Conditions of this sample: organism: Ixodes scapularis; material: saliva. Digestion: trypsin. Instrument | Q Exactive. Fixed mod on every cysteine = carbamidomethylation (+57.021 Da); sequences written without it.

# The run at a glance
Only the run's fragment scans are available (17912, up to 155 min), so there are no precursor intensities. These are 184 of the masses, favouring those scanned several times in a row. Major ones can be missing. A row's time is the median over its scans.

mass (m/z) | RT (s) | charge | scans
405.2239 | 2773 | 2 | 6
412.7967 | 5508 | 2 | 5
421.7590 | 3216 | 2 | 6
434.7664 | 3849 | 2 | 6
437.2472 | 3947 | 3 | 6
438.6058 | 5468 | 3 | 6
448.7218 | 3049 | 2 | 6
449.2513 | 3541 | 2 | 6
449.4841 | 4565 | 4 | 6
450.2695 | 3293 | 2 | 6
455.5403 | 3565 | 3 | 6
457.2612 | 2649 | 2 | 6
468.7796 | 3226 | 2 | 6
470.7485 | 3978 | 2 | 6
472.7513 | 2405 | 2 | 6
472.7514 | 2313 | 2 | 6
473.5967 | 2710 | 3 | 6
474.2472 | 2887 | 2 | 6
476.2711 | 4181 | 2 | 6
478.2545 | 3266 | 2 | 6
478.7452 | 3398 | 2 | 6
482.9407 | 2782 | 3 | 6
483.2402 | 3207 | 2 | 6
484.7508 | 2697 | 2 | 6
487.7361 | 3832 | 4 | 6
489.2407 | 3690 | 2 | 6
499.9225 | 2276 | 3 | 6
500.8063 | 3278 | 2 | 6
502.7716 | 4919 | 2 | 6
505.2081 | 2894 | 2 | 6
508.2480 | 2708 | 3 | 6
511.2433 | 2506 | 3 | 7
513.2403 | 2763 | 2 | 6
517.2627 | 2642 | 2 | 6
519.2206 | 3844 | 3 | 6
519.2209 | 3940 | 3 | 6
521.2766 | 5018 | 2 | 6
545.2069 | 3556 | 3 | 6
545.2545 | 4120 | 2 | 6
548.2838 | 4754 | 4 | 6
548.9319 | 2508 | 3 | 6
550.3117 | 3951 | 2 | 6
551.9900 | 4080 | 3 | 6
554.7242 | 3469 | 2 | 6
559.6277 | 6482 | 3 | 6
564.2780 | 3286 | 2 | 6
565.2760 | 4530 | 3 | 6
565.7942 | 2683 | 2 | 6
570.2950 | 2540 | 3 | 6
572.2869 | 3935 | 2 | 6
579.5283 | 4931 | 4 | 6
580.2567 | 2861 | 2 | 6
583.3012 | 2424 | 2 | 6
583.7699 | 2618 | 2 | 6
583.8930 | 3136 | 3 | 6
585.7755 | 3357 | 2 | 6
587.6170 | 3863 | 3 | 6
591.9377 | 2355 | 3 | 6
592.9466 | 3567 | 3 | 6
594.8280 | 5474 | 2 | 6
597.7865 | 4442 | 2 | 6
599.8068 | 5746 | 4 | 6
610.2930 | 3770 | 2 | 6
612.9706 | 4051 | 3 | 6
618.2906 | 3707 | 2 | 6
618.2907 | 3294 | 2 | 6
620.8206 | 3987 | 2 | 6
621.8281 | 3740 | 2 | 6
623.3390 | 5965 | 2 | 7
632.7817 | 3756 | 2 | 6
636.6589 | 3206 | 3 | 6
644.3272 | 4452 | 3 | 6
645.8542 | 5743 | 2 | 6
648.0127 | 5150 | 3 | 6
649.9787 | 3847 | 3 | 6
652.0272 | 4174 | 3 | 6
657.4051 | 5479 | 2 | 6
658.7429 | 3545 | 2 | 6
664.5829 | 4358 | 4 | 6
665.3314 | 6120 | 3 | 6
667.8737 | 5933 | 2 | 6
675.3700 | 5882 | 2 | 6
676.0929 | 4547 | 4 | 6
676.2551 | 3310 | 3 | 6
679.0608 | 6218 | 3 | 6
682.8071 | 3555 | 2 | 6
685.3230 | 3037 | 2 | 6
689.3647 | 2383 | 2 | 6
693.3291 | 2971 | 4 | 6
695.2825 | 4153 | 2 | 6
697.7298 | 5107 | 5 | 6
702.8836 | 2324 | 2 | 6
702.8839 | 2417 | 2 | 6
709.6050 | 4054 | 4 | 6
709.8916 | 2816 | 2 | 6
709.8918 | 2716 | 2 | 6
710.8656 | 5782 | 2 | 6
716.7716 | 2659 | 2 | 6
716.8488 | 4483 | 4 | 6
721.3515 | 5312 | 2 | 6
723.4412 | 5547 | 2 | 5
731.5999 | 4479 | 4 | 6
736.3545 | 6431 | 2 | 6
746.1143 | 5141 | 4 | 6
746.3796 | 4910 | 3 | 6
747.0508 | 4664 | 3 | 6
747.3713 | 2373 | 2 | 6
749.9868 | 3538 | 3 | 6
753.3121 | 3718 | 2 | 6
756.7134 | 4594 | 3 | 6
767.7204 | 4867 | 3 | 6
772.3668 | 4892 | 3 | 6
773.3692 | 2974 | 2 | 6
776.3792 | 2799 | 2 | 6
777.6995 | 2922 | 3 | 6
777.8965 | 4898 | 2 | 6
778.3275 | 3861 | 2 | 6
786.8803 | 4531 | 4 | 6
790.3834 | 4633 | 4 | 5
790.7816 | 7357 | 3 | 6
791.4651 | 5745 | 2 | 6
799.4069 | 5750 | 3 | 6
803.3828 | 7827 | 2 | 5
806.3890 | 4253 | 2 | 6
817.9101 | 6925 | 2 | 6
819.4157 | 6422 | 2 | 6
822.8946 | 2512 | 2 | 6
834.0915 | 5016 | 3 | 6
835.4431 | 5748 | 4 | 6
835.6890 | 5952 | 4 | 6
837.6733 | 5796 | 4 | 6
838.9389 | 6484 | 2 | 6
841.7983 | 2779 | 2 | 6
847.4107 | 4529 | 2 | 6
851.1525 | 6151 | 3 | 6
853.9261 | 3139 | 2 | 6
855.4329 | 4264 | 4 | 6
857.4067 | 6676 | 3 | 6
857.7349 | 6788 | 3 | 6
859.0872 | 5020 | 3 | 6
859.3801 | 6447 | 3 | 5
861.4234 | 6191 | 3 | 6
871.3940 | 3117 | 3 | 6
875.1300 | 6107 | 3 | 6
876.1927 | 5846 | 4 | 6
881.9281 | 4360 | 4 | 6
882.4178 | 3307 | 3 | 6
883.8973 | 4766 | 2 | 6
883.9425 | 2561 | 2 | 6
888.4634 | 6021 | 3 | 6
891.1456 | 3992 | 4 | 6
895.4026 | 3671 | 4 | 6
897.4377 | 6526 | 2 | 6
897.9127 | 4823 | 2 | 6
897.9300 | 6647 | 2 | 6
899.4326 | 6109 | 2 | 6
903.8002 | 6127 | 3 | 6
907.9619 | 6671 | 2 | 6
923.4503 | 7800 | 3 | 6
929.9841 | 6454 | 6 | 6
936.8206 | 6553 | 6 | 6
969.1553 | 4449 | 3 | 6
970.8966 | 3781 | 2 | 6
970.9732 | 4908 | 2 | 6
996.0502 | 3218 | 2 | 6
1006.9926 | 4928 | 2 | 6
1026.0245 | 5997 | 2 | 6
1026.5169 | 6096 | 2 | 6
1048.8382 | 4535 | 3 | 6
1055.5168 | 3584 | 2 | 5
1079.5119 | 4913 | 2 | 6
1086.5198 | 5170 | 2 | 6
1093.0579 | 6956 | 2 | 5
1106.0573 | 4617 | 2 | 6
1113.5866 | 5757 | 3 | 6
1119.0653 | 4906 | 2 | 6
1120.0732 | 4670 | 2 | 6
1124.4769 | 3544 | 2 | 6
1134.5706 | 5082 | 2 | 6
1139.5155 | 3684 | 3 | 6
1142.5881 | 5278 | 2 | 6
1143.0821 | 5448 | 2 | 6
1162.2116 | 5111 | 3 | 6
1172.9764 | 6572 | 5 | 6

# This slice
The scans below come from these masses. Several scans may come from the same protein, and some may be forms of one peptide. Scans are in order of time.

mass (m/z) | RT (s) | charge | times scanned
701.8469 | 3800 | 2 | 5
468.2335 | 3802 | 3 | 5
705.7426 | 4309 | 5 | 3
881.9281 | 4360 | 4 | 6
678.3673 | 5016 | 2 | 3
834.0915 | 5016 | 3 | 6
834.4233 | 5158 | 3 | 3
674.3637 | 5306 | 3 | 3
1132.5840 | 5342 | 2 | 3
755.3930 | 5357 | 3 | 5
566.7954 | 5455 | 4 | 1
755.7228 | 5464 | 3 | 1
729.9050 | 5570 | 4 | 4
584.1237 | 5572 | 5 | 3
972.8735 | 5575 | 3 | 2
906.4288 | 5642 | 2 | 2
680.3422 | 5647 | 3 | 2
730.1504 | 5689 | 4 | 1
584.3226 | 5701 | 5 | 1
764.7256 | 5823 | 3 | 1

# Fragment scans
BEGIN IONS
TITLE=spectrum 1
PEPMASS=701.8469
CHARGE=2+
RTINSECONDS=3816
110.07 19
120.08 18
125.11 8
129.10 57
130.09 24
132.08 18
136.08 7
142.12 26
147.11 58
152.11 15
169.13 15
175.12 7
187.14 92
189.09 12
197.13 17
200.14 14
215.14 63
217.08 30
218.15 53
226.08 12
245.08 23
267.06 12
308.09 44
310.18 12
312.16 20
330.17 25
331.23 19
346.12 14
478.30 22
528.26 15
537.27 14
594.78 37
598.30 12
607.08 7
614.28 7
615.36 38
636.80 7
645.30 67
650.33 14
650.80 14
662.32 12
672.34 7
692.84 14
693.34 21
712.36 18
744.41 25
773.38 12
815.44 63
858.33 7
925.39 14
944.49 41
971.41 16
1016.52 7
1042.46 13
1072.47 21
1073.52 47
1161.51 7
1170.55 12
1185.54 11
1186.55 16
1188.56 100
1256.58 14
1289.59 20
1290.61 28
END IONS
Peptide matches: {"LTDEEAEHFLAK": "99%"}
From: Putative vitellogenin-2 (A0A4D5RG15)
Peak labels:
y10 1188.56
a2 187.14
y11^2 645.30
b2 215.14
y7 815.44
y1 147.11
y1-H2O 129.10
y2 218.15
y9 1073.52
y8 944.49
y5 615.36
y10^2 594.78
int(TD) 217.08
b3 330.17
y6 744.41
y1-NH3 130.09
int(DE) 245.08
y4 478.30
b9 1072.47
precursor-H2O^2 iso1 693.34
b3-H2O 312.16
immonium H 110.07
y3 331.23
immonium F 120.08
b2-H2O 197.13
b10 iso1 1186.55
y9-H2O^2 528.26
y9^2 537.27
int(TDE) 346.12
b8 925.39
b11 1256.58
precursor-H2O^2 692.84
y2-H2O 200.14
y10-H2O 1170.55
int(TD-CO) 189.09
b10 1185.54
y11-NH3^2 636.80

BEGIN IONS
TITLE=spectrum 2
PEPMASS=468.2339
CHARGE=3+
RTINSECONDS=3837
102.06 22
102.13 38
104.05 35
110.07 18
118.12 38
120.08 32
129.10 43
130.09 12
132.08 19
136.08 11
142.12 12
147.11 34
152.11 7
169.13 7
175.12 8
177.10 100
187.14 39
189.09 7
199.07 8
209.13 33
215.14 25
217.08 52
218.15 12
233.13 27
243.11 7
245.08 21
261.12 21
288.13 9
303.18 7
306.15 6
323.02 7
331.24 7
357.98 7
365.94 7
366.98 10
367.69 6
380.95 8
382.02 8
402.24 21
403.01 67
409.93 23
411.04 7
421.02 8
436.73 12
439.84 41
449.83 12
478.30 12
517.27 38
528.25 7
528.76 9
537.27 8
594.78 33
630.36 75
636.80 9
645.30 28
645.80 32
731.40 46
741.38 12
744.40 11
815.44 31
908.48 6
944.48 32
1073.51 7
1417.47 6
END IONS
Same neutral mass as scan 1, at another charge and at about the same time. Shared peaks include scan 1's y3, y4, y6, y7, y8, y9^2, y10^2 and y11^2.
Peptide matches: {"LTDEEAEHFLAK": "99%"}
From: Putative vitellogenin-2 (A0A4D5RG15)
Peak labels:
y1-H2O 129.10
a2 187.14
y1 147.11
y10^2 594.78
y11^2 iso1 645.80
immonium F 120.08
y8 944.48
y7 815.44
y11^2 645.30
b2 215.14
immonium E 102.06
immonium H 110.07
y1-NH3 130.09
y2 218.15
y4 478.30
y6 744.40
y11-NH3^2 636.80
y9^2 537.27
y3 331.24

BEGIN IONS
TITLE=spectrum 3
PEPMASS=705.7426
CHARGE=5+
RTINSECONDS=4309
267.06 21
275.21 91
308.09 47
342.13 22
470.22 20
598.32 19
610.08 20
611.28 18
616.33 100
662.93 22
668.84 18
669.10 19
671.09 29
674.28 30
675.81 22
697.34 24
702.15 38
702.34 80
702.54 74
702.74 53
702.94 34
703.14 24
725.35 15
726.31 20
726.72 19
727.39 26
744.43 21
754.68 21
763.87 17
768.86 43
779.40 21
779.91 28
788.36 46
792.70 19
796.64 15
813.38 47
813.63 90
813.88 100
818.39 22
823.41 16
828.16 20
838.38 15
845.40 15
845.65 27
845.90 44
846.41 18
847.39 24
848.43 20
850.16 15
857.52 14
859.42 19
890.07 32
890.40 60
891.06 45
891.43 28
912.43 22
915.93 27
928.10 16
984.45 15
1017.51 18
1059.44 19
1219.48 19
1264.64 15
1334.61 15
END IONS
Peptide matches: {"TDKEHDEGFCKPSIVSHFFNYEIKPEDKK": "99%"}
From: Putative vitellogenin-2 (A0A4D5RG15)
Peak labels:
b14-H2O^2 813.88
y5 616.33
y2 275.21
precursor-NH3^5 702.34
precursor-NH3^5 iso1 702.54
precursor-NH3^5 iso2 702.74
precursor-H2O^5 702.15
precursor-NH3^5 iso3 702.94
b22^3 890.07
b11^2 674.28
y12^2 iso1 779.91
b16^2 915.93
y6-NH3 727.39
int(PED) 342.13
b19^3 754.68
y12^2 779.40
y6 744.43
b6 726.31
int(KPED) 470.22
b20^3 792.70
b9 1059.44
y18^3 726.72
b10 1219.48
y5-H2O 598.32
b5 611.28
b17^2 984.45
b22^2 1334.61
y7 857.52

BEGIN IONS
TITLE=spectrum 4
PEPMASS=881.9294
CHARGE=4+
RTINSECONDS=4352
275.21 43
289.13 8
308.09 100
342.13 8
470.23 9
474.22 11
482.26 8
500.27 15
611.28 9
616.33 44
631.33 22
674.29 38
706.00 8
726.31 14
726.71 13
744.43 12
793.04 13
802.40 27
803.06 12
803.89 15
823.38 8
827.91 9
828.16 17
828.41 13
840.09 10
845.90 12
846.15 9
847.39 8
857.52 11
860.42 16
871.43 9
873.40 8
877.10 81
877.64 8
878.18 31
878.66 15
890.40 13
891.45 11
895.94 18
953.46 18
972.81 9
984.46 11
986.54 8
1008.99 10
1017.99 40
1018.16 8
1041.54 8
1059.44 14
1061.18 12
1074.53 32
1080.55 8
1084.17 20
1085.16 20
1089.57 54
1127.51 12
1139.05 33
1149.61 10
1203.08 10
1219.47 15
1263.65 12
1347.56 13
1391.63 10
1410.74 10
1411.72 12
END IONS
The same neutral mass as scan 3, in a different charge state. Shared peaks include scan 3's b10, b11^2, b17^2, y2, y5, y6, y7 and y18^3.
Peptide matches: {"TDKEHDEGFCKPSIVSHFFNYEIKPEDKK": "99%"}
From: Putative vitellogenin-2 (A0A4D5RG15)
Peak labels:
y18^2 1089.57
y5 616.33
y2 275.21
b11^2 674.29
b27^3 1084.17
y27^4 iso1 828.16
b10 1219.47
b6 726.31
b9 1059.44
y18^3 726.71
y27^4 iso2 828.41
b11 1347.56
y10 1263.65
y6 744.43
b17^2 984.46
y7 857.52
y14^2 891.45
b4 474.22
y9 1149.61
y11 1410.74
int(KPED) 470.23
y27^4 827.91
b5 611.28
y18-H2O^2 1080.55
y8 986.54
int(PED) 342.13

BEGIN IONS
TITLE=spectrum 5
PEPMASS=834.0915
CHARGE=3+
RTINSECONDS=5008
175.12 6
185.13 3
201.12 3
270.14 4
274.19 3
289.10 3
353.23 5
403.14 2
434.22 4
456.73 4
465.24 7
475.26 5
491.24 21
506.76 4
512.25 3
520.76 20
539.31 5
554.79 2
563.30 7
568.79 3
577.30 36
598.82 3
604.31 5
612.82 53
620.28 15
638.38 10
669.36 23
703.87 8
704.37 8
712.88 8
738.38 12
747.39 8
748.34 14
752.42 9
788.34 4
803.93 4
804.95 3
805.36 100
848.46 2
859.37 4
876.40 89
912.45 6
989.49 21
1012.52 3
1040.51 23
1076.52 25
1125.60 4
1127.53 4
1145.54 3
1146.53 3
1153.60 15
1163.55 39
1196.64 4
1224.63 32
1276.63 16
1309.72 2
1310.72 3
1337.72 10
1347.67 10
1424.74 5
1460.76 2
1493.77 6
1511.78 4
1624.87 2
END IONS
Peptide matches: {"RPVWVNCQLALSSLAGQEGCVR": "99%"}
From: Putative vitellogenin-2 (A0A4D5RG15)
Peak labels:
y7 805.36
y8 876.40
b10^2 612.82
y11 1163.55
b9^2 577.30
b10 1224.63
y10 1076.52
b8 1040.51
b11^2 669.36
y4 491.24
y9 989.49
b8^2 520.76
y12 1276.63
y5 620.28
b9 1153.60
y6 748.34
y13 1347.67
b5 638.38
b11 1337.72
b6 752.42
b12-H2O^2 iso1 704.37
b12^2 712.88
b12-H2O^2 703.87
b13-H2O^2 747.39
b13-H2O 1493.77
y1 175.12
b7 912.45
b4 539.31
b3 353.23
b10-NH3^2 604.31
b12 1424.74
y7-NH3 788.34
y3 434.22
b14-H2O^2 803.93
b7^2 456.73
a9 1125.60
b13 1511.78
y8-NH3 859.37
a10 1196.64
b9-NH3^2 568.79
y2 274.19
a8 1012.52
int(LS) 201.12
int(LA) 185.13
y11-NH3 1146.53
int(CQ) 289.10
b8-NH3^2 512.25
y11-H2O 1145.54
a11 iso1 1310.72
b15^2 848.46
int(NCQ) 403.14
b14 1624.87
a11 1309.72
y14 1460.76

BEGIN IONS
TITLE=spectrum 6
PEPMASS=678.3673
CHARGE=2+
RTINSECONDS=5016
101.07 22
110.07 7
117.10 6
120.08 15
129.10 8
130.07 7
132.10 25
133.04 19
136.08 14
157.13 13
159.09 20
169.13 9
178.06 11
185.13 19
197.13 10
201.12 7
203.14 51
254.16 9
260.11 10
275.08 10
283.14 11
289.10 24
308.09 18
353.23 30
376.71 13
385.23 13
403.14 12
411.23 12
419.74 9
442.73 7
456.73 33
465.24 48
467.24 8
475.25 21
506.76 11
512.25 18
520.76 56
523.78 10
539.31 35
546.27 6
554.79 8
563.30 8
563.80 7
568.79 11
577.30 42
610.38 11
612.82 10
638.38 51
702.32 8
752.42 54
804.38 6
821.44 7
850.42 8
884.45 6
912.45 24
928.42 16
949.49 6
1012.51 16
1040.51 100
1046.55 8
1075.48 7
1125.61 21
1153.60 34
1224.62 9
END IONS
Against scan 5, the neutral mass is about 1144.53 Da lighter. The peaks in common include that scan's b6, b7, b7^2, b8, b8^2, b9, b9^2 and b10^2. Moved by the same mass: scan 5's y12 to 132.10 (y1 here), y13 to 203.14 (y2 here).
Peptide matches: {"RPVWVNCQLAL": "99%"}
From: Putative vitellogenin-2 (A0A4D5RG15)
Peak labels:
b8 1040.51
b8^2 520.76
b6 752.42
y2 203.14
b5 638.38
b9^2 577.30
b4 539.31
b9 1153.60
b7^2 456.73
b3 353.23
y1 132.10
int(CQ) 289.10
b7 912.45
immonium Q 101.07
immonium W 159.09
y2-H2O 185.13
immonium C(cam) 133.04
b8-NH3^2 512.25
a8 1012.51
b6^2 376.71
int(NCQ) 403.14
a5 610.38
b9-NH3^2 568.79
b10^2 612.82
int(PV) 197.13
int(NC) 275.08
b2 254.16
int(PV-CO) 169.13

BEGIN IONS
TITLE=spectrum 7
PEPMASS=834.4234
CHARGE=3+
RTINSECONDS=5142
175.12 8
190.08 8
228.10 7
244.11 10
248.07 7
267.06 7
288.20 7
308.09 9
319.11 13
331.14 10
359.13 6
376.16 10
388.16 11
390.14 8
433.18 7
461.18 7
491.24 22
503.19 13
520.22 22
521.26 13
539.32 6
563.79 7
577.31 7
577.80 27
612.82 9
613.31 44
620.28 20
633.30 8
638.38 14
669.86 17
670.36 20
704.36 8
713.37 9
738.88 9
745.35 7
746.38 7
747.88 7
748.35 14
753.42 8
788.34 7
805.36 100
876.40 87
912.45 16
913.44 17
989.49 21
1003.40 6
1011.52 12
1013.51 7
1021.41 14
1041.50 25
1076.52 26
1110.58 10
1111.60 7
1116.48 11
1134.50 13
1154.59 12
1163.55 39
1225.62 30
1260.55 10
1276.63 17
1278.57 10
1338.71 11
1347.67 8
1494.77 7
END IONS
Relative to scan 5, the neutral mass is about 1.00 Da heavier. Shared peaks include scan 5's y6, y7, y8, y9, y10, y11, y12 and y13. Shifted by that mass, divided by the ion's charge: scan 5's b6 to 753.42, b7 to 913.44, b8 to 1041.50, b8^2 to 521.26, b9 to 1154.59.
Peptide matches: {"RPVWVN[Deamidated]CQLALSSLAGQEGCVR": "90%"}
From: Putative vitellogenin-2 (A0A4D5RG15)
Peak labels:
y7 805.36
y8 876.40
b10^2 613.31
y11 1163.55
b10 1225.62
b9^2 577.80
y10 1076.52
b8 1041.50
y4 491.24
y9 989.49
b11^2 iso1 670.36
y5 620.28
b7 913.44
y12 1276.63
b11^2 669.86
b5 638.38
y6 748.35
b8^2 521.26
b9 1154.59
b11 1338.71
b12^2 713.37
y1 175.12
b12-H2O^2 704.36
b6 753.42
y13 1347.67
b13-H2O^2 747.88
y7-NH3 788.34
b13-H2O 1494.77
b4 539.32

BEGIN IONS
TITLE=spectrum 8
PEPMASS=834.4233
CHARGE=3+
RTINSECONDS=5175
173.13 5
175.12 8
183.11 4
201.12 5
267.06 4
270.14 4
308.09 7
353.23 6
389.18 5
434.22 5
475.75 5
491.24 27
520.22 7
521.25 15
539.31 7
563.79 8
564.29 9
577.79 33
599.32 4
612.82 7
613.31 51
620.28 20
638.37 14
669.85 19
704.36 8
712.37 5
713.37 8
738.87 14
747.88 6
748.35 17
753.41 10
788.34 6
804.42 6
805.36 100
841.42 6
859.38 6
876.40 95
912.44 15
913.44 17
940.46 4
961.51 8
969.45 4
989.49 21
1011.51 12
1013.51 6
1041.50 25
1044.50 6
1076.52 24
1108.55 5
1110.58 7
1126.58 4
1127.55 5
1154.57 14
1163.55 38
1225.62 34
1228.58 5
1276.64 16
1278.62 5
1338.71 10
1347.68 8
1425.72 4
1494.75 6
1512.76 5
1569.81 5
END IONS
Same precursor as scan 7. The peaks in common include that scan's y6, y7, y8, y9, y10, y11, y12 and y13.
Peptide matches: {"RPVWVN[Deamidated]CQLALSSLAGQEGCVR": "90%"}
From: Putative vitellogenin-2 (A0A4D5RG15)
Peak labels:
y7 805.36
y8 876.40
b10^2 613.31
y11 1163.55
b10 1225.62
b9^2 577.79
y4 491.24
b8 1041.50
y10 1076.52
y9 989.49
y5 620.28
b11^2 669.85
b7 913.44
y6 748.35
y12 1276.64
b8^2 521.25
b9 1154.57
b5 638.37
b6 753.41
b11 1338.71
y13 1347.68
b12-H2O^2 704.36
y1 175.12
b12^2 713.37
b4 539.31
y7-NH3 788.34
b3 353.23
b13-H2O 1494.75
b13-H2O^2 747.88
b14-H2O^2 804.42
y8-NH3 859.38
y3 434.22
int(LS) 201.12
b13 1512.76
int(LS-CO) 173.13
int(LS-H2O) 183.11
b12 1425.72

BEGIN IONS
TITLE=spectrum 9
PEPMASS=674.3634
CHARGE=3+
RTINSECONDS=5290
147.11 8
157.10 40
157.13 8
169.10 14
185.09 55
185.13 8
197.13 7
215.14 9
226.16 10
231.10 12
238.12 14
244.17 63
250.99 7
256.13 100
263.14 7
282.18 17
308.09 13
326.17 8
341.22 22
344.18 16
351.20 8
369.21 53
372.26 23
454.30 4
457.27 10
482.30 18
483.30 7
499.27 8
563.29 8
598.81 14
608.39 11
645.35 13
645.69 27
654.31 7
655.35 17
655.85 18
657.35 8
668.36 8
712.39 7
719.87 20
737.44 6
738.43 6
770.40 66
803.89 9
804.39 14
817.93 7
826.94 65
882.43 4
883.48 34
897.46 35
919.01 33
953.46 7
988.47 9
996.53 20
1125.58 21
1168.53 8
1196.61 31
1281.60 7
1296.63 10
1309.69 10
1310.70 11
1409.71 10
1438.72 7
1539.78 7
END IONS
Peptide matches: {"SPALLTELAEVCEHVKPK": "99%"}
From: Putative vitellogenin-2 (A0A4D5RG15)
Peak labels:
b3 256.13
y13^2 770.40
y14^2 826.94
y2 244.17
b2 185.09
b4 369.21
a2 157.10
y7 897.46
y15^2 883.48
y16^2 919.01
y10 1196.61
y17^3 iso1 645.69
y3 372.26
a4 341.22
y9 1125.58
y8 996.53
y12^2 719.87
b5 482.30
y11^2 655.35
int(PAL) 282.18
int(LTE) 344.18
y10^2 598.81
b3-H2O 238.12
int(PA) 169.10
y17^3 645.35
int(TE) 231.10
y5 608.39
y11 iso1 1310.70
int(LLTE) 457.27
y11 1309.69
y2-H2O 226.16
int(LT) 215.14
int(AL) 185.13
int(AL-CO) 157.13
int(LTE-H2O) 326.17
precursor-H2O^3 668.36
b4-H2O 351.20
y9^2 563.29
y1 147.11
y14-H2O^2 817.93
b7 712.39
int(LT-H2O) 197.13
y13 1539.78
y6 737.44
y4-NH3 454.30

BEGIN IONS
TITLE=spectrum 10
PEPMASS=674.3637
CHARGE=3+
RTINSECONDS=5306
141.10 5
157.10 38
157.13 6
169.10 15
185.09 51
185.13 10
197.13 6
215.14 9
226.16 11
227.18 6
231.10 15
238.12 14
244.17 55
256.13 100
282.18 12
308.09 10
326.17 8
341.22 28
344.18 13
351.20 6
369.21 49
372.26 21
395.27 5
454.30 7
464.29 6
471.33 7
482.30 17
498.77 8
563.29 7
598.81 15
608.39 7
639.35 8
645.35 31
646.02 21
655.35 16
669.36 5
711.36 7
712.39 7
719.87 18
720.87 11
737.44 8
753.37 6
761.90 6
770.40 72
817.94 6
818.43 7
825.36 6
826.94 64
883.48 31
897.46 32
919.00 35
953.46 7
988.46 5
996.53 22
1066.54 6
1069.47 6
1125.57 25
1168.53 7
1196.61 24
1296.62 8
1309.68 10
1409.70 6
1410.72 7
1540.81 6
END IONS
Same precursor as scan 9 and at about the same time. Shared peaks include scan 9's y10^2, y11^2, y12^2, y13^2, y14^2, y15^2, y16^2 and y17^3.
Peptide matches: {"SPALLTELAEVCEHVKPK": "99%"}
From: Putative vitellogenin-2 (A0A4D5RG15)
Peak labels:
b3 256.13
y13^2 770.40
y14^2 826.94
y2 244.17
b2 185.09
b4 369.21
a2 157.10
y16^2 919.00
y7 897.46
y15^2 883.48
y17^3 645.35
a4 341.22
y9 1125.57
y10 1196.61
y8 996.53
y3 372.26
y12^2 719.87
b5 482.30
y11^2 655.35
y10^2 598.81
int(TE) 231.10
int(PA) 169.10
b3-H2O 238.12
int(LTE) 344.18
int(PAL) 282.18
y2-H2O 226.16
int(AL) 185.13
int(LT) 215.14
int(LTE-H2O) 326.17
y8^2 498.77
y6 737.44
y14-H2O^2 iso1 818.43
y4-NH3 454.30
y5 608.39
b7 712.39
y4 471.33
y12-NH3^2 711.36
y9^2 563.29
int(LT-H2O) 197.13
y14-H2O^2 817.94
int(AL-CO) 157.13
int(LL) 227.18
b5-H2O 464.29
b4-H2O 351.20
int(PA-CO) 141.10
int(PALL) 395.27

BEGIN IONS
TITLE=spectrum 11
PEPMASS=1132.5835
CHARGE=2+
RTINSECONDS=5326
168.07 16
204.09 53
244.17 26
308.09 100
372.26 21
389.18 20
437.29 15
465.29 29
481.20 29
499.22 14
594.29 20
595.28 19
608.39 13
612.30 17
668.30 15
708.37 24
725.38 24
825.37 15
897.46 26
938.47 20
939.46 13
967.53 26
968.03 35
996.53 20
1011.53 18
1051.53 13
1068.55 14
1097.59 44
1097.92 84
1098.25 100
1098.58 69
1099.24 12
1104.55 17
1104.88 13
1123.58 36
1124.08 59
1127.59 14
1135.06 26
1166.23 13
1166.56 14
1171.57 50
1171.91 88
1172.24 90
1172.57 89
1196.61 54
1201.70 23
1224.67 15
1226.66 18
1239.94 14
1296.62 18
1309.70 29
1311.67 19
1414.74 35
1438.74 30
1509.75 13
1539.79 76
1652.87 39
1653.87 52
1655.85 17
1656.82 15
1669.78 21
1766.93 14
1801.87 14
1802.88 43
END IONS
Compared with scan 10, the neutral mass is about 243.08 Da heavier. Recurring here: that scan's y2, y3, y5, y7, y8 and y10. Moved by the same mass: that scan's b3 to 499.22 (b5 here), b4 to 612.30 (b6 here), b5 to 725.38 (b7 here).
Peptide matches: {"ENSPALLTELAEVCEHVKPK": "99%"}
From: Putative vitellogenin-2 (A0A4D5RG15)
Peak labels:
y13 1539.79
precursor-NH3^2 1124.08
y10 1196.61
y14 iso1 1653.87
y14 1652.87
precursor-H2O^2 1123.58
y17^2 iso1 968.03
y12 1438.74
y11 1309.70
b5-H2O 481.20
y17^2 967.53
y2 244.17
y7 897.46
b7 725.38
y3 372.26
b6-H2O 594.29
y8 996.53
b6-NH3 595.28
b6 612.30
b5 499.22
b10-NH3 1051.53
y5 608.39

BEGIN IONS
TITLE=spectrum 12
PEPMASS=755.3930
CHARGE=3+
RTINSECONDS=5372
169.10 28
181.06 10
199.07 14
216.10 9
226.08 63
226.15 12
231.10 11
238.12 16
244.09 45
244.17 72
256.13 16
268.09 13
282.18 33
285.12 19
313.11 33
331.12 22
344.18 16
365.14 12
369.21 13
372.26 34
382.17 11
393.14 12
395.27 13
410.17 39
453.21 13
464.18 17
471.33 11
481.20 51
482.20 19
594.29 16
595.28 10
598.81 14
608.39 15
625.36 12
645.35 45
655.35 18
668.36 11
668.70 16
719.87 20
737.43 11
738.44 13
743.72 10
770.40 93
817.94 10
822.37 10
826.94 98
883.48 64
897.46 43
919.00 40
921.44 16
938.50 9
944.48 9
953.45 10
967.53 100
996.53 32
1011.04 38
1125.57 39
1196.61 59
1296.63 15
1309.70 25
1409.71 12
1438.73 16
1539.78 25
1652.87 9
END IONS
Same neutral mass as scan 11, in a different charge state. Recurring here: that scan's y7, y8, y10, y11, y12, y13, y14 and y17^2.
Peptide matches: {"ENSPALLTELAEVCEHVKPK": "99%"}
From: Putative vitellogenin-2 (A0A4D5RG15)
Peak labels:
y17^2 967.53
y14^2 826.94
y13^2 770.40
y2 244.17
y15^2 883.48
b2-H2O 226.08
y10 1196.61
b5-H2O 481.20
y17^3 645.35
b2 244.09
y7 897.46
y16^2 919.00
y9 1125.57
b4-H2O 410.17
y18^2 1011.04
y3 372.26
int(PAL) 282.18
b3-H2O 313.11
y8 996.53
int(PA) 169.10
y13 1539.78
y11 1309.70
b3 331.12
y12^2 719.87
y11^2 655.35
int(SPA-H2O) 238.12
y12 1438.73
b6-H2O 594.29
int(LTE) 344.18
int(SPA) 256.13
y5 608.39
y10^2 598.81
int(PALL) 395.27
int(SPAL) 369.21
y2-H2O 226.15
int(TE) 231.10
y6 737.43
y4 471.33
y14-H2O^2 817.94
a2 216.10
y14 1652.87

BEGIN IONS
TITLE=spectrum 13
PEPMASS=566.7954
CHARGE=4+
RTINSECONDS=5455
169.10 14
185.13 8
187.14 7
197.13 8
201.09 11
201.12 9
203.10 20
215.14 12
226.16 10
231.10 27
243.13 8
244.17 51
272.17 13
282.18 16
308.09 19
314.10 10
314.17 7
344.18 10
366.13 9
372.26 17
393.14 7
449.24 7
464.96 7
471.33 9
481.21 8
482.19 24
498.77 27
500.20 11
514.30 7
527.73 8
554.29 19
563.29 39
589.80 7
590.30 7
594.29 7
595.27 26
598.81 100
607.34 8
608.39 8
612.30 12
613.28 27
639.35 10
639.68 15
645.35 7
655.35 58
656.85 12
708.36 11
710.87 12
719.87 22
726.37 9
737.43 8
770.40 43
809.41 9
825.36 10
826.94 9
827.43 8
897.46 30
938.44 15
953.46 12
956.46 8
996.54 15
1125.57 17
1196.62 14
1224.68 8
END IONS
The same neutral mass as scan 11, in a different charge state, but 2 min later. Recurring here: that scan's b6, y2, y3, y5, y7, y8 and y10.
Peptide matches: {"ENSPALLTELAEVCEHVKPK": "99%"}
From: Putative vitellogenin-2 (A0A4D5RG15)
Peak labels:
y10^2 598.81
y11^2 655.35
y2 244.17
y13^2 770.40
y9^2 563.29
y7 897.46
y8^2 498.77
int(TE) 231.10
b6-NH3 595.27
b5-NH3 482.19
y12^2 719.87
int(TE-CO) 203.10
y9-H2O^2 554.29
y9 1125.57
y3 372.26
int(PAL) 282.18
b9-NH3 938.44
y8 996.54
y10 1196.62
int(PA) 169.10
int(LT) 215.14
b6 612.30
y12-H2O^2 710.87
b7-NH3 708.36
int(AE) 201.09
b3-NH3 314.10
y2-H2O 226.16
int(LTE) 344.18
y4 471.33
b8-NH3 809.41
y14^2 826.94
int(AL) 185.13
int(EL) 243.13
b5-H2O 481.21
y5 608.39
int(LT-H2O) 197.13
y6 737.43
y10-H2O^2 iso1 590.30
b6-H2O 594.29
y7^2 449.24
int(ELA) 314.17
int(LT-CO) 187.14
y10-H2O^2 589.80
y17^3 645.35

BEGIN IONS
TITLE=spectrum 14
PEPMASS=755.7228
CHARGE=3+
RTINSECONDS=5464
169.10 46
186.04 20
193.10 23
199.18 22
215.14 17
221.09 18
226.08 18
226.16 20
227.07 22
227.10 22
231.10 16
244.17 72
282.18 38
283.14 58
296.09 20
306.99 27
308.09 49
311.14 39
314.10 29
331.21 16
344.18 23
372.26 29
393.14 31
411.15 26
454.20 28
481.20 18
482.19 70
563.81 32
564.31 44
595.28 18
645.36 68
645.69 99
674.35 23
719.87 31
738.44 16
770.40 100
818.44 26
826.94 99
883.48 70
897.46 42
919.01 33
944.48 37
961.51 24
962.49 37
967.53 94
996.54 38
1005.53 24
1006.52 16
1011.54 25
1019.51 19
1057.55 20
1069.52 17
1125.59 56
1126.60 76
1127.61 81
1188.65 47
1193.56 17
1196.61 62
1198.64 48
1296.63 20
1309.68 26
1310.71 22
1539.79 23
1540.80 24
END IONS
Relative to scan 12, the neutral mass is about 0.99 Da heavier. Shared peaks include that scan's y12^2, y13, y13^2, y14^2, y15^2, y16^2, y17^2 and y17^3.
Peptide matches: {"EN[Deamidated]SPALLTELAEVCEHVKPK": "60%", "ENSPALLTELAEVCEHVKPK as its M+1 isotope": "20%"}
From: Putative vitellogenin-2 (A0A4D5RG15), if the peptide is right
Peak labels for the leading candidate:
y13^2 770.40
y14^2 826.94
y17^3 iso1 645.69
y17^2 967.53
y2 244.17
y15^2 883.48
b5-H2O 482.19
y17^3 645.36
y10 1196.61
y9 1125.59
int(PA) 169.10
y7 897.46
int(PAL) 282.18
y8 996.54
y16^2 919.01
y12^2 719.87
y3 372.26
b3-H2O 314.10
b4-H2O 411.15
y11 1309.68
y14-NH3^2 818.44
y13 iso1 1540.80
y13 1539.79
int(LTE) 344.18
b2-H2O 227.07
y2-H2O 226.16
b6-H2O 595.28
int(LT) 215.14
int(TE) 231.10

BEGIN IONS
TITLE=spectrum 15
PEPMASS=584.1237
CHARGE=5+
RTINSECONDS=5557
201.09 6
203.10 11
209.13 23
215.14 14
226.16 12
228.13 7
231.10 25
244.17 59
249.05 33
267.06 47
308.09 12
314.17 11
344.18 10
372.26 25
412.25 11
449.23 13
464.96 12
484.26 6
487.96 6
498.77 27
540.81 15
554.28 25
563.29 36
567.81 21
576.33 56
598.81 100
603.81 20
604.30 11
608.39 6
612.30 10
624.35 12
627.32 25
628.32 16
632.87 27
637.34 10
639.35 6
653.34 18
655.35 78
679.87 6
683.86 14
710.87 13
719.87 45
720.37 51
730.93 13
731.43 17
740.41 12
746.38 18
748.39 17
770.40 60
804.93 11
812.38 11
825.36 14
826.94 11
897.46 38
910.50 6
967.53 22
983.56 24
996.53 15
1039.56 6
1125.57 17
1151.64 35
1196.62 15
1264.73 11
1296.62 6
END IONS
Against scan 12, the neutral mass is about 652.42 Da heavier. Shared peaks include that scan's y9, y10, y10^2, y11^2, y12^2, y13^2, y14^2 and y17^2. Shifted by that mass: that scan's b3 to 983.56 (b9 here).
Peptide matches: {"LALNLKENSPALLTELAEVCEHVKPK": "99%"}
From: Putative vitellogenin-2 (A0A4D5RG15)
Peak labels:
y10^2 598.81
y11^2 655.35
y13^2 770.40
y2 244.17
b11^2 576.33
y12^2 iso1 720.37
y12^2 719.87
y7 897.46
y9^2 563.29
b11 1151.64
b12^2 632.87
y8^2 498.77
int(TE) 231.10
y3 372.26
b9 983.56
y17^2 967.53
b11-NH3^2 567.81
y9 1125.57
y8 996.53
y10 1196.62
b10^2 540.81
int(LT) 215.14
b14-H2O^2 730.93
y7^2 449.23
y12-H2O^2 710.87
y2-H2O 226.16
b12-NH3^2 624.35
b4 412.25
b12 1264.73
int(TE-CO) 203.10
y14^2 826.94
int(ELA) 314.17
int(LTE) 344.18
int(LN) 228.13
y5 608.39
int(AE) 201.09

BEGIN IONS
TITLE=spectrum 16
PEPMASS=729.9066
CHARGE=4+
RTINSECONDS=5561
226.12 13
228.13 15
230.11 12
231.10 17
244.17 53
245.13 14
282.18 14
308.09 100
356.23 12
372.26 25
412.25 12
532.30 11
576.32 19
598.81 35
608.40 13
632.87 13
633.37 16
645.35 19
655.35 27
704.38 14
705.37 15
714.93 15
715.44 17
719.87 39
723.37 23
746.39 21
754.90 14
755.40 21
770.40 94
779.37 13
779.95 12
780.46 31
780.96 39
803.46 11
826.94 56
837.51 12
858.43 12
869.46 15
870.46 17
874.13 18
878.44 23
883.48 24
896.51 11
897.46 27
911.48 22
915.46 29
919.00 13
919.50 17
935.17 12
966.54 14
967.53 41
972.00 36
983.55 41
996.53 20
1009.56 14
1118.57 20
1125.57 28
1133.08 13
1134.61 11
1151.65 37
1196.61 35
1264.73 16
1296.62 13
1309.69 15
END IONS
Same neutral mass as scan 15, in a different charge state and at about the same time. Recurring here: that scan's y9, y10, y10^2, y11^2, y12^2, y13^2, y14^2 and y17^2.
Peptide matches: {"LALNLKENSPALLTELAEVCEHVKPK": "99%"}
From: Putative vitellogenin-2 (A0A4D5RG15)
Peak labels:
y13^2 770.40
y14^2 826.94
y2 244.17
b9 983.55
y17^2 967.53
y12^2 719.87
b11 1151.65
y10^2 598.81
y10 1196.61
y9 1125.57
y11^2 655.35
y7 897.46
y3 372.26
y15^2 883.48
y24^3 911.48
y8 996.53
b11^2 576.32
y17^3 645.35
int(TE) 231.10
y16^2 iso1 919.50
b12 1264.73
int(LN) 228.13
y11 1309.69
int(PAL) 282.18
b12^2 632.87
y16^2 919.00
b4 412.25
y25^3 935.17
int(NLK) 356.23
b11-NH3 1134.61
b10-NH3^2 532.30

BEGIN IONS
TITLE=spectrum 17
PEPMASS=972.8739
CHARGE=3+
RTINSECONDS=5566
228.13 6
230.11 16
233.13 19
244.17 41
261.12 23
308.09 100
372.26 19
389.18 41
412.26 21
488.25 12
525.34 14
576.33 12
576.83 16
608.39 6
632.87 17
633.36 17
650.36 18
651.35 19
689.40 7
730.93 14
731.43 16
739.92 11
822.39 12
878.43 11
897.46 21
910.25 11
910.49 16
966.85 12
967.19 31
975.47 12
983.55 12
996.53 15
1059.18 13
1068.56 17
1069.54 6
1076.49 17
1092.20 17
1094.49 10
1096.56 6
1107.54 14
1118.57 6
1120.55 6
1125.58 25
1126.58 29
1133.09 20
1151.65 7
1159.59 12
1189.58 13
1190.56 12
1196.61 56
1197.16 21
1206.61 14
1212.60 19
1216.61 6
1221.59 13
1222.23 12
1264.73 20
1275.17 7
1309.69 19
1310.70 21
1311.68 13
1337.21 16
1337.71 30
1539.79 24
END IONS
Same neutral mass as scan 16, in a different charge state and at about the same time. Recurring here: that scan's b12^2, y2, y3, y7, y8, y9, y10 and y11.
Peptide matches: {"LALNLKENSPALLTELAEVCEHVKPK": "90%"}
From: Putative vitellogenin-2 (A0A4D5RG15)
Peak labels:
y10 1196.61
y2 244.17
precursor-NH3^3 967.19
b24^2 iso1 1337.71
y9 iso1 1126.58
y9 1125.58
y13 1539.79
y11 iso1 1310.70
b4 412.26
y7 897.46
b12 1264.73
y11 1309.69
y3 372.26
b12^2 iso1 633.36
b12^2 632.87
y16-NH3^2 910.49
b11^2 iso1 576.83
b24^2 1337.21
b14-NH3^2 731.43
y8 996.53
b14-H2O^2 730.93
b5 525.34
b9 983.55
precursor-H2O^3 966.85
b11^2 576.33
b14^2 739.92
b13^2 689.40
b11 1151.65
y5 608.39

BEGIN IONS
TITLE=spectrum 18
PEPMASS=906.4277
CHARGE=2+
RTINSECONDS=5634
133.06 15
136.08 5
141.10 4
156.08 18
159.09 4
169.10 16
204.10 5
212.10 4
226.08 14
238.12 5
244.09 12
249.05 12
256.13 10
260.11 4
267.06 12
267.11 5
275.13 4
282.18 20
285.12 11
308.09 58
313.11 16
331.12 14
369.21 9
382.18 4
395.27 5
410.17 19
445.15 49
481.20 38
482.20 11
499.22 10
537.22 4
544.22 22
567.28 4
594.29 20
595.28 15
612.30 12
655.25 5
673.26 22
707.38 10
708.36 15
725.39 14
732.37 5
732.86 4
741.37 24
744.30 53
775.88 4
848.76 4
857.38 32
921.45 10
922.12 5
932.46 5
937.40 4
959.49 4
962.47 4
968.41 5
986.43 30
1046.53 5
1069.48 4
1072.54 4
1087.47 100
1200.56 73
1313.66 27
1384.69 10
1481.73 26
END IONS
Compared with scan 11, the neutral mass is about 452.31 Da lighter. The peaks in common include scan 11's b5, b6 and b7. Shifted by that mass: scan 11's y5 to 156.08 (y1 here), y7 to 445.15 (y3 here), y8 to 544.22 (y4 here), y10 to 744.30 (y6 here), y11 to 857.38 (y7 here).
Peptide matches: {"ENSPALLTELAEVCEH": "99%"}
From: Putative vitellogenin-2 (A0A4D5RG15)
Peak labels:
y9 1087.47
y10 1200.56
y6 744.30
y3 445.15
b5-H2O 481.20
y7 857.38
y8 986.43
y13 1481.73
y13^2 741.37
y5 673.26
y4 544.22
int(PAL) 282.18
b6-H2O 594.29
b4-H2O 410.17
y1 156.08
b3-H2O 313.11
int(PA) 169.10
b6-NH3 595.28
b7-NH3 708.36
b2-H2O 226.08
b3 331.12
b7 725.39
b6 612.30
b2 244.09
y2 285.12
y12 1384.69
int(SPA) 256.13
b5 499.22
b7-H2O 707.38
int(SPAL) 369.21
int(PALL) 395.27
y13-H2O^2 732.37
y2-H2O 267.11
int(SPA-H2O) 238.12
y8-H2O 968.41
y5-H2O 655.25
int(VC) 260.11
y14-H2O^2 775.88
int(PA-CO) 141.10

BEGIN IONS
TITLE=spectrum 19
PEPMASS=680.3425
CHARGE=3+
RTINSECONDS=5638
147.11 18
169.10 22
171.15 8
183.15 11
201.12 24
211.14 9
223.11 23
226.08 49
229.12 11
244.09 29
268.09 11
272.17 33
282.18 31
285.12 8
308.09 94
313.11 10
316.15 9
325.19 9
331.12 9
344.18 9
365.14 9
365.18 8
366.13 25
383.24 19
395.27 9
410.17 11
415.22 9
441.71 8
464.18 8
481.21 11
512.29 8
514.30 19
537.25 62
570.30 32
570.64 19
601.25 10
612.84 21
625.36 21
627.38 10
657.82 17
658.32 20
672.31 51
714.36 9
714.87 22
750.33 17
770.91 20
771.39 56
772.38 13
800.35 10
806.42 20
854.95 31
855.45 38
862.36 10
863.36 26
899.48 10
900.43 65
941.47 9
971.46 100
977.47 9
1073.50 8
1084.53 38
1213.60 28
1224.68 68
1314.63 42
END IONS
Relative to scan 11, this peptide measures about 225.15 Da lighter. Shifted by that mass: scan 11's y3 to 147.11 (y1 here), y5 to 383.24 (y3 here), y7 to 672.31 (y5 here), y8 to 771.39 (y6 here), y10 to 971.46 (y8 here).
Peptide matches: {"ENSPALLTELAEVCEHVK": "99%"}
From: Putative vitellogenin-2 (A0A4D5RG15)
Peak labels:
y8 971.46
y7 900.43
y6 771.39
y5 672.31
b2-H2O 226.08
y11 1314.63
y15^2 iso1 855.45
y9 1084.53
y15^3 570.30
y15^2 854.95
int(PAL) 282.18
b2 244.09
y10 1213.60
int(EV-CO) 201.12
int(PA) 169.10
y13^2 770.91
y14^2 806.42
y11^2 iso1 658.32
y3 383.24
y1 147.11
y11^2 657.82
b4-H2O 410.17
int(EV) 229.12
b5-H2O 481.21
b3-H2O 313.11
int(LTE) 344.18
int(PALL) 395.27
y12^2 714.36
int(TELA) 415.22
b3 331.12
y7-H2O^2 441.71
y4 512.29

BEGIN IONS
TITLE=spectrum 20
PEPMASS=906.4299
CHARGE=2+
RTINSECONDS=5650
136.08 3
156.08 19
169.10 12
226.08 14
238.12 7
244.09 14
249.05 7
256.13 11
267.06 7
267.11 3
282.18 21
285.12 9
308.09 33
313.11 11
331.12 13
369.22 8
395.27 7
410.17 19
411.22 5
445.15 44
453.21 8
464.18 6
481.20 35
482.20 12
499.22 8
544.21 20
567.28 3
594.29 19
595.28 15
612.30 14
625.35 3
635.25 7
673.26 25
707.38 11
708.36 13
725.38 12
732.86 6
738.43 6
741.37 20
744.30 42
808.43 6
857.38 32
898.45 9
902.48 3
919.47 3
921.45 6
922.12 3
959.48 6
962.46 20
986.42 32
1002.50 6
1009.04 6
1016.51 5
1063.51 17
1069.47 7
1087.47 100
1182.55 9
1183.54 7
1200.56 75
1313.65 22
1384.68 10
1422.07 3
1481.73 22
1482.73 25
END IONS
Same precursor as scan 18 and at about the same time. Recurring here: scan 18's y6, y7, y8, y9, y10, y12, y13 and y13^2.
Peptide matches: {"ENSPALLTELAEVCEH": "99%"}
From: Putative vitellogenin-2 (A0A4D5RG15)
Peak labels:
y9 1087.47
y10 1200.56
y3 445.15
y6 744.30
b5-H2O 481.20
y8 986.42
y7 857.38
y5 673.26
y13 iso1 1482.73
y11 1313.65
y13 1481.73
int(PAL) 282.18
y4 544.21
y13^2 741.37
b6-H2O 594.29
y1 156.08
b4-H2O 410.17
b6-NH3 595.28
b2 244.09
b6 612.30
b2-H2O 226.08
b3 331.12
b7-NH3 708.36
int(PA) 169.10
b7 725.38
b3-H2O 313.11
int(SPA) 256.13
b7-H2O 707.38
y12 1384.68
y2 285.12
y10-H2O 1182.55
int(SPAL) 369.22
b5 499.22
int(PALL) 395.27
y9-H2O 1069.47
int(SPA-H2O) 238.12
y2-H2O 267.11
int(PALLTE) 625.35

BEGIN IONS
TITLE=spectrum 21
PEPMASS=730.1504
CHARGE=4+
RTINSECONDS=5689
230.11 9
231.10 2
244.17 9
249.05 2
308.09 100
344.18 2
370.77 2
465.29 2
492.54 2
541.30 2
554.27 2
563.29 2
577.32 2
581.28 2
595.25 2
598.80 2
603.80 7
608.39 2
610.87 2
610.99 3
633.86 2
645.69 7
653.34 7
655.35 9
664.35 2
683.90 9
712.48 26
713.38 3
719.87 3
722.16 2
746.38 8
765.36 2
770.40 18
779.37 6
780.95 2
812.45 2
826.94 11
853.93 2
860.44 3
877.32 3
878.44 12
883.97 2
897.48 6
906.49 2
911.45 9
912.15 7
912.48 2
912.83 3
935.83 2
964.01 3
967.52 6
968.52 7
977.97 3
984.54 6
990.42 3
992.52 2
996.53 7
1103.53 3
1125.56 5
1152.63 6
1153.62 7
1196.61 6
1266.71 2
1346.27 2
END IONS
Peptide matches: {"LALN[Deamidated]LKENSPALLTELAEVCEHVKPK": "50%", "LALNLKEN[Deamidated]SPALLTELAEVCEHVKPK": "40%"}
From: Putative vitellogenin-2 (A0A4D5RG15)
Peak labels for the leading candidate:
y13^2 770.40
y14^2 826.94
y2 244.17
y11^2 655.35
y8 996.53
b11 iso1 1153.62
y7 897.48
y17^2 967.52
b11 1152.63
y10 1196.61
b9 984.54
y9 1125.56
y12^2 719.87
y10^2 598.80
y9^2 563.29
y5 608.39
b10^2 541.30
int(LTE) 344.18

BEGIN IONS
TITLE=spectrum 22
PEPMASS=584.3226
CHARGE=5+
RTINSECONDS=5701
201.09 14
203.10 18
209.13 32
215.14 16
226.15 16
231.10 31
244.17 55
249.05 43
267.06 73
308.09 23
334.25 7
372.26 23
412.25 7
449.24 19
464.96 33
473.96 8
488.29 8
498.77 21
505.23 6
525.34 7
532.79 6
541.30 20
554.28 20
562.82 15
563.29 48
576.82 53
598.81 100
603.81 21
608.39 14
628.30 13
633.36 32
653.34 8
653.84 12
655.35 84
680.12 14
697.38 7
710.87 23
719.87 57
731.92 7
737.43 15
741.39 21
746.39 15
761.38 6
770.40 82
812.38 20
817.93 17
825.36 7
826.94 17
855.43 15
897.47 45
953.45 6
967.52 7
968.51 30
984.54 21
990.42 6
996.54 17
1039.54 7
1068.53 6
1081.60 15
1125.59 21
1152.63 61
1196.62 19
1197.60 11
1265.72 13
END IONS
Relative to scan 17, this peptide measures about 0.98 Da heavier. Shared peaks include that scan's b5, y2, y3, y5, y7, y8, y9 and y10. Moved by the same mass, divided by the ion's charge: that scan's b9 to 984.54, b11 to 1152.63, b11^2 to 576.82, b12 to 1265.72, b12^2 to 633.36.
Peptide matches: {"LALNLKEN[Deamidated]SPALLTELAEVCEHVKPK": "90%"}
From: Putative vitellogenin-2 (A0A4D5RG15)
Peak labels:
y10^2 598.81
y11^2 655.35
y13^2 770.40
b11 1152.63
y12^2 719.87
y2 244.17
b11^2 576.82
y9^2 563.29
y7 897.47
b12^2 633.36
int(TE) 231.10
y3 372.26
y12-H2O^2 710.87
y8^2 498.77
y9 1125.59
b9 984.54
y9-H2O^2 554.28
b10^2 541.30
y10 1196.62
y7^2 449.24
int(TE-CO) 203.10
y14-H2O^2 817.93
y14^2 826.94
y8 996.54
int(LT) 215.14
y2-H2O 226.15
y6 737.43
b10 1081.60
int(AE) 201.09
y5 608.39
b12 1265.72
b4 412.25
y17^2 967.52
b5 525.34
b14-NH3^2 731.92
y13-H2O^2 761.38
b10-NH3^2 532.79

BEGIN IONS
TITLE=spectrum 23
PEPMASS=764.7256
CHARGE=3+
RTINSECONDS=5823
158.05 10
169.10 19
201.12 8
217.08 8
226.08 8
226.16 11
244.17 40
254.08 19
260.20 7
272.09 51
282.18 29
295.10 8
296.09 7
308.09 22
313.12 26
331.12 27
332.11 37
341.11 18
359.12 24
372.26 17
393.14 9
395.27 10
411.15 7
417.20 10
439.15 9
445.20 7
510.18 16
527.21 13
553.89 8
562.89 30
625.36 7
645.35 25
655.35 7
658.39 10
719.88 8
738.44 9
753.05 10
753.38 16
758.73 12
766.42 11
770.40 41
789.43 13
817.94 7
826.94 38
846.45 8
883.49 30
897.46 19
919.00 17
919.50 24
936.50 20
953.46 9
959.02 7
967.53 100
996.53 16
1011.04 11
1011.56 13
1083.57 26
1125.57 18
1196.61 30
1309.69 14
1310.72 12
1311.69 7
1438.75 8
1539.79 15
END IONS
Against scan 12, the neutral mass is about 28.00 Da heavier. The peaks in common include that scan's y13, y13^2, y14^2, y15^2, y16^2, y17^2, y17^3 and y18^2. Shifted by that mass: scan 12's b2 to 272.09, b3 to 359.12.
Peptide matches: {"[Formyl]-ENSPALLTELAEVCEHVKPK": "85%"}
From: Putative vitellogenin-2 (A0A4D5RG15)
Peak labels:
y17^2 967.53
b2 272.09
y13^2 770.40
y2 244.17
y14^2 826.94
y15^2 883.49
y10 1196.61
int(PAL) 282.18
a3 331.12
y17^3 645.35
y16^2 iso1 919.50
b3 359.12
y7 897.46
b2-H2O 254.08
int(PA) 169.10
y9 1125.57
b3-H2O 341.11
y16^2 919.00
y3 372.26
y8 996.53
b5-NH3 510.18
b7 753.38
y13 1539.79
y11 1309.69
b5 527.21
precursor-H2O^3 758.73
y18^2 1011.04
y2-H2O 226.16
int(PALL) 395.27
b1 158.05
b4-NH3 439.15
y12^2 719.88
y12 1438.75
y14-H2O^2 817.94
y11^2 655.35
y17-NH3^2 959.02

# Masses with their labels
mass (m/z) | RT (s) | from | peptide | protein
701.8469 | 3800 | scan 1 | LTDEEAEHFLAK | Putative vitellogenin-2 (A0A4D5RG15)
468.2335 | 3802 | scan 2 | LTDEEAEHFLAK | Putative vitellogenin-2 (A0A4D5RG15)
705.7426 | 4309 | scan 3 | TDKEHDEGFCKPSIVSHFFNYEIKPEDKK | Putative vitellogenin-2 (A0A4D5RG15)
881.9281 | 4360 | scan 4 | TDKEHDEGFCKPSIVSHFFNYEIKPEDKK | Putative vitellogenin-2 (A0A4D5RG15)
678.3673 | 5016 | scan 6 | RPVWVNCQLAL | Putative vitellogenin-2 (A0A4D5RG15)
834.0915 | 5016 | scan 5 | RPVWVNCQLALSSLAGQEGCVR | Putative vitellogenin-2 (A0A4D5RG15)
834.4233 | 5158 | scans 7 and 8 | RPVWVN[Deamidated]CQLALSSLAGQEGCVR | Putative vitellogenin-2 (A0A4D5RG15)
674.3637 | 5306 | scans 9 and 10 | SPALLTELAEVCEHVKPK | Putative vitellogenin-2 (A0A4D5RG15)
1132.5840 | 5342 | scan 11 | ENSPALLTELAEVCEHVKPK | Putative vitellogenin-2 (A0A4D5RG15)
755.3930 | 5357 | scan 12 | ENSPALLTELAEVCEHVKPK | Putative vitellogenin-2 (A0A4D5RG15)
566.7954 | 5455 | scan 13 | ENSPALLTELAEVCEHVKPK | Putative vitellogenin-2 (A0A4D5RG15)
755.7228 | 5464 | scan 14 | EN[Deamidated]SPALLTELAEVCEHVKPK (uncertain) | Putative vitellogenin-2 (A0A4D5RG15), if the peptide is right
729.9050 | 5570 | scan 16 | LALNLKENSPALLTELAEVCEHVKPK | Putative vitellogenin-2 (A0A4D5RG15)
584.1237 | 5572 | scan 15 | LALNLKENSPALLTELAEVCEHVKPK | Putative vitellogenin-2 (A0A4D5RG15)
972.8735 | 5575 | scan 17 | LALNLKENSPALLTELAEVCEHVKPK | Putative vitellogenin-2 (A0A4D5RG15)
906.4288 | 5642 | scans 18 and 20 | ENSPALLTELAEVCEH | Putative vitellogenin-2 (A0A4D5RG15)
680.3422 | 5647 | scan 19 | ENSPALLTELAEVCEHVK | Putative vitellogenin-2 (A0A4D5RG15)
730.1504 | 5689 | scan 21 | LALN[Deamidated]LKENSPALLTELAEVCEHVKPK (site uncertain) | Putative vitellogenin-2 (A0A4D5RG15)
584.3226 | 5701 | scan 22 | LALNLKEN[Deamidated]SPALLTELAEVCEHVKPK | Putative vitellogenin-2 (A0A4D5RG15)
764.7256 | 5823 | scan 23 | [Formyl]-ENSPALLTELAEVCEHVKPK | Putative vitellogenin-2 (A0A4D5RG15)

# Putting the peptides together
- Scans 1, 2, 3, 4, 5, 6, 7, 8, 9, 10, 11, 12, 13, 15, 16, 17, 18, 19, 20, 21, 22 and 23: 9 peptides of Putative vitellogenin-2 (A0A4D5RG15). These scans cover residues 412-471 and 474-502 of its 1537 residues. Scan 14 may belong here too.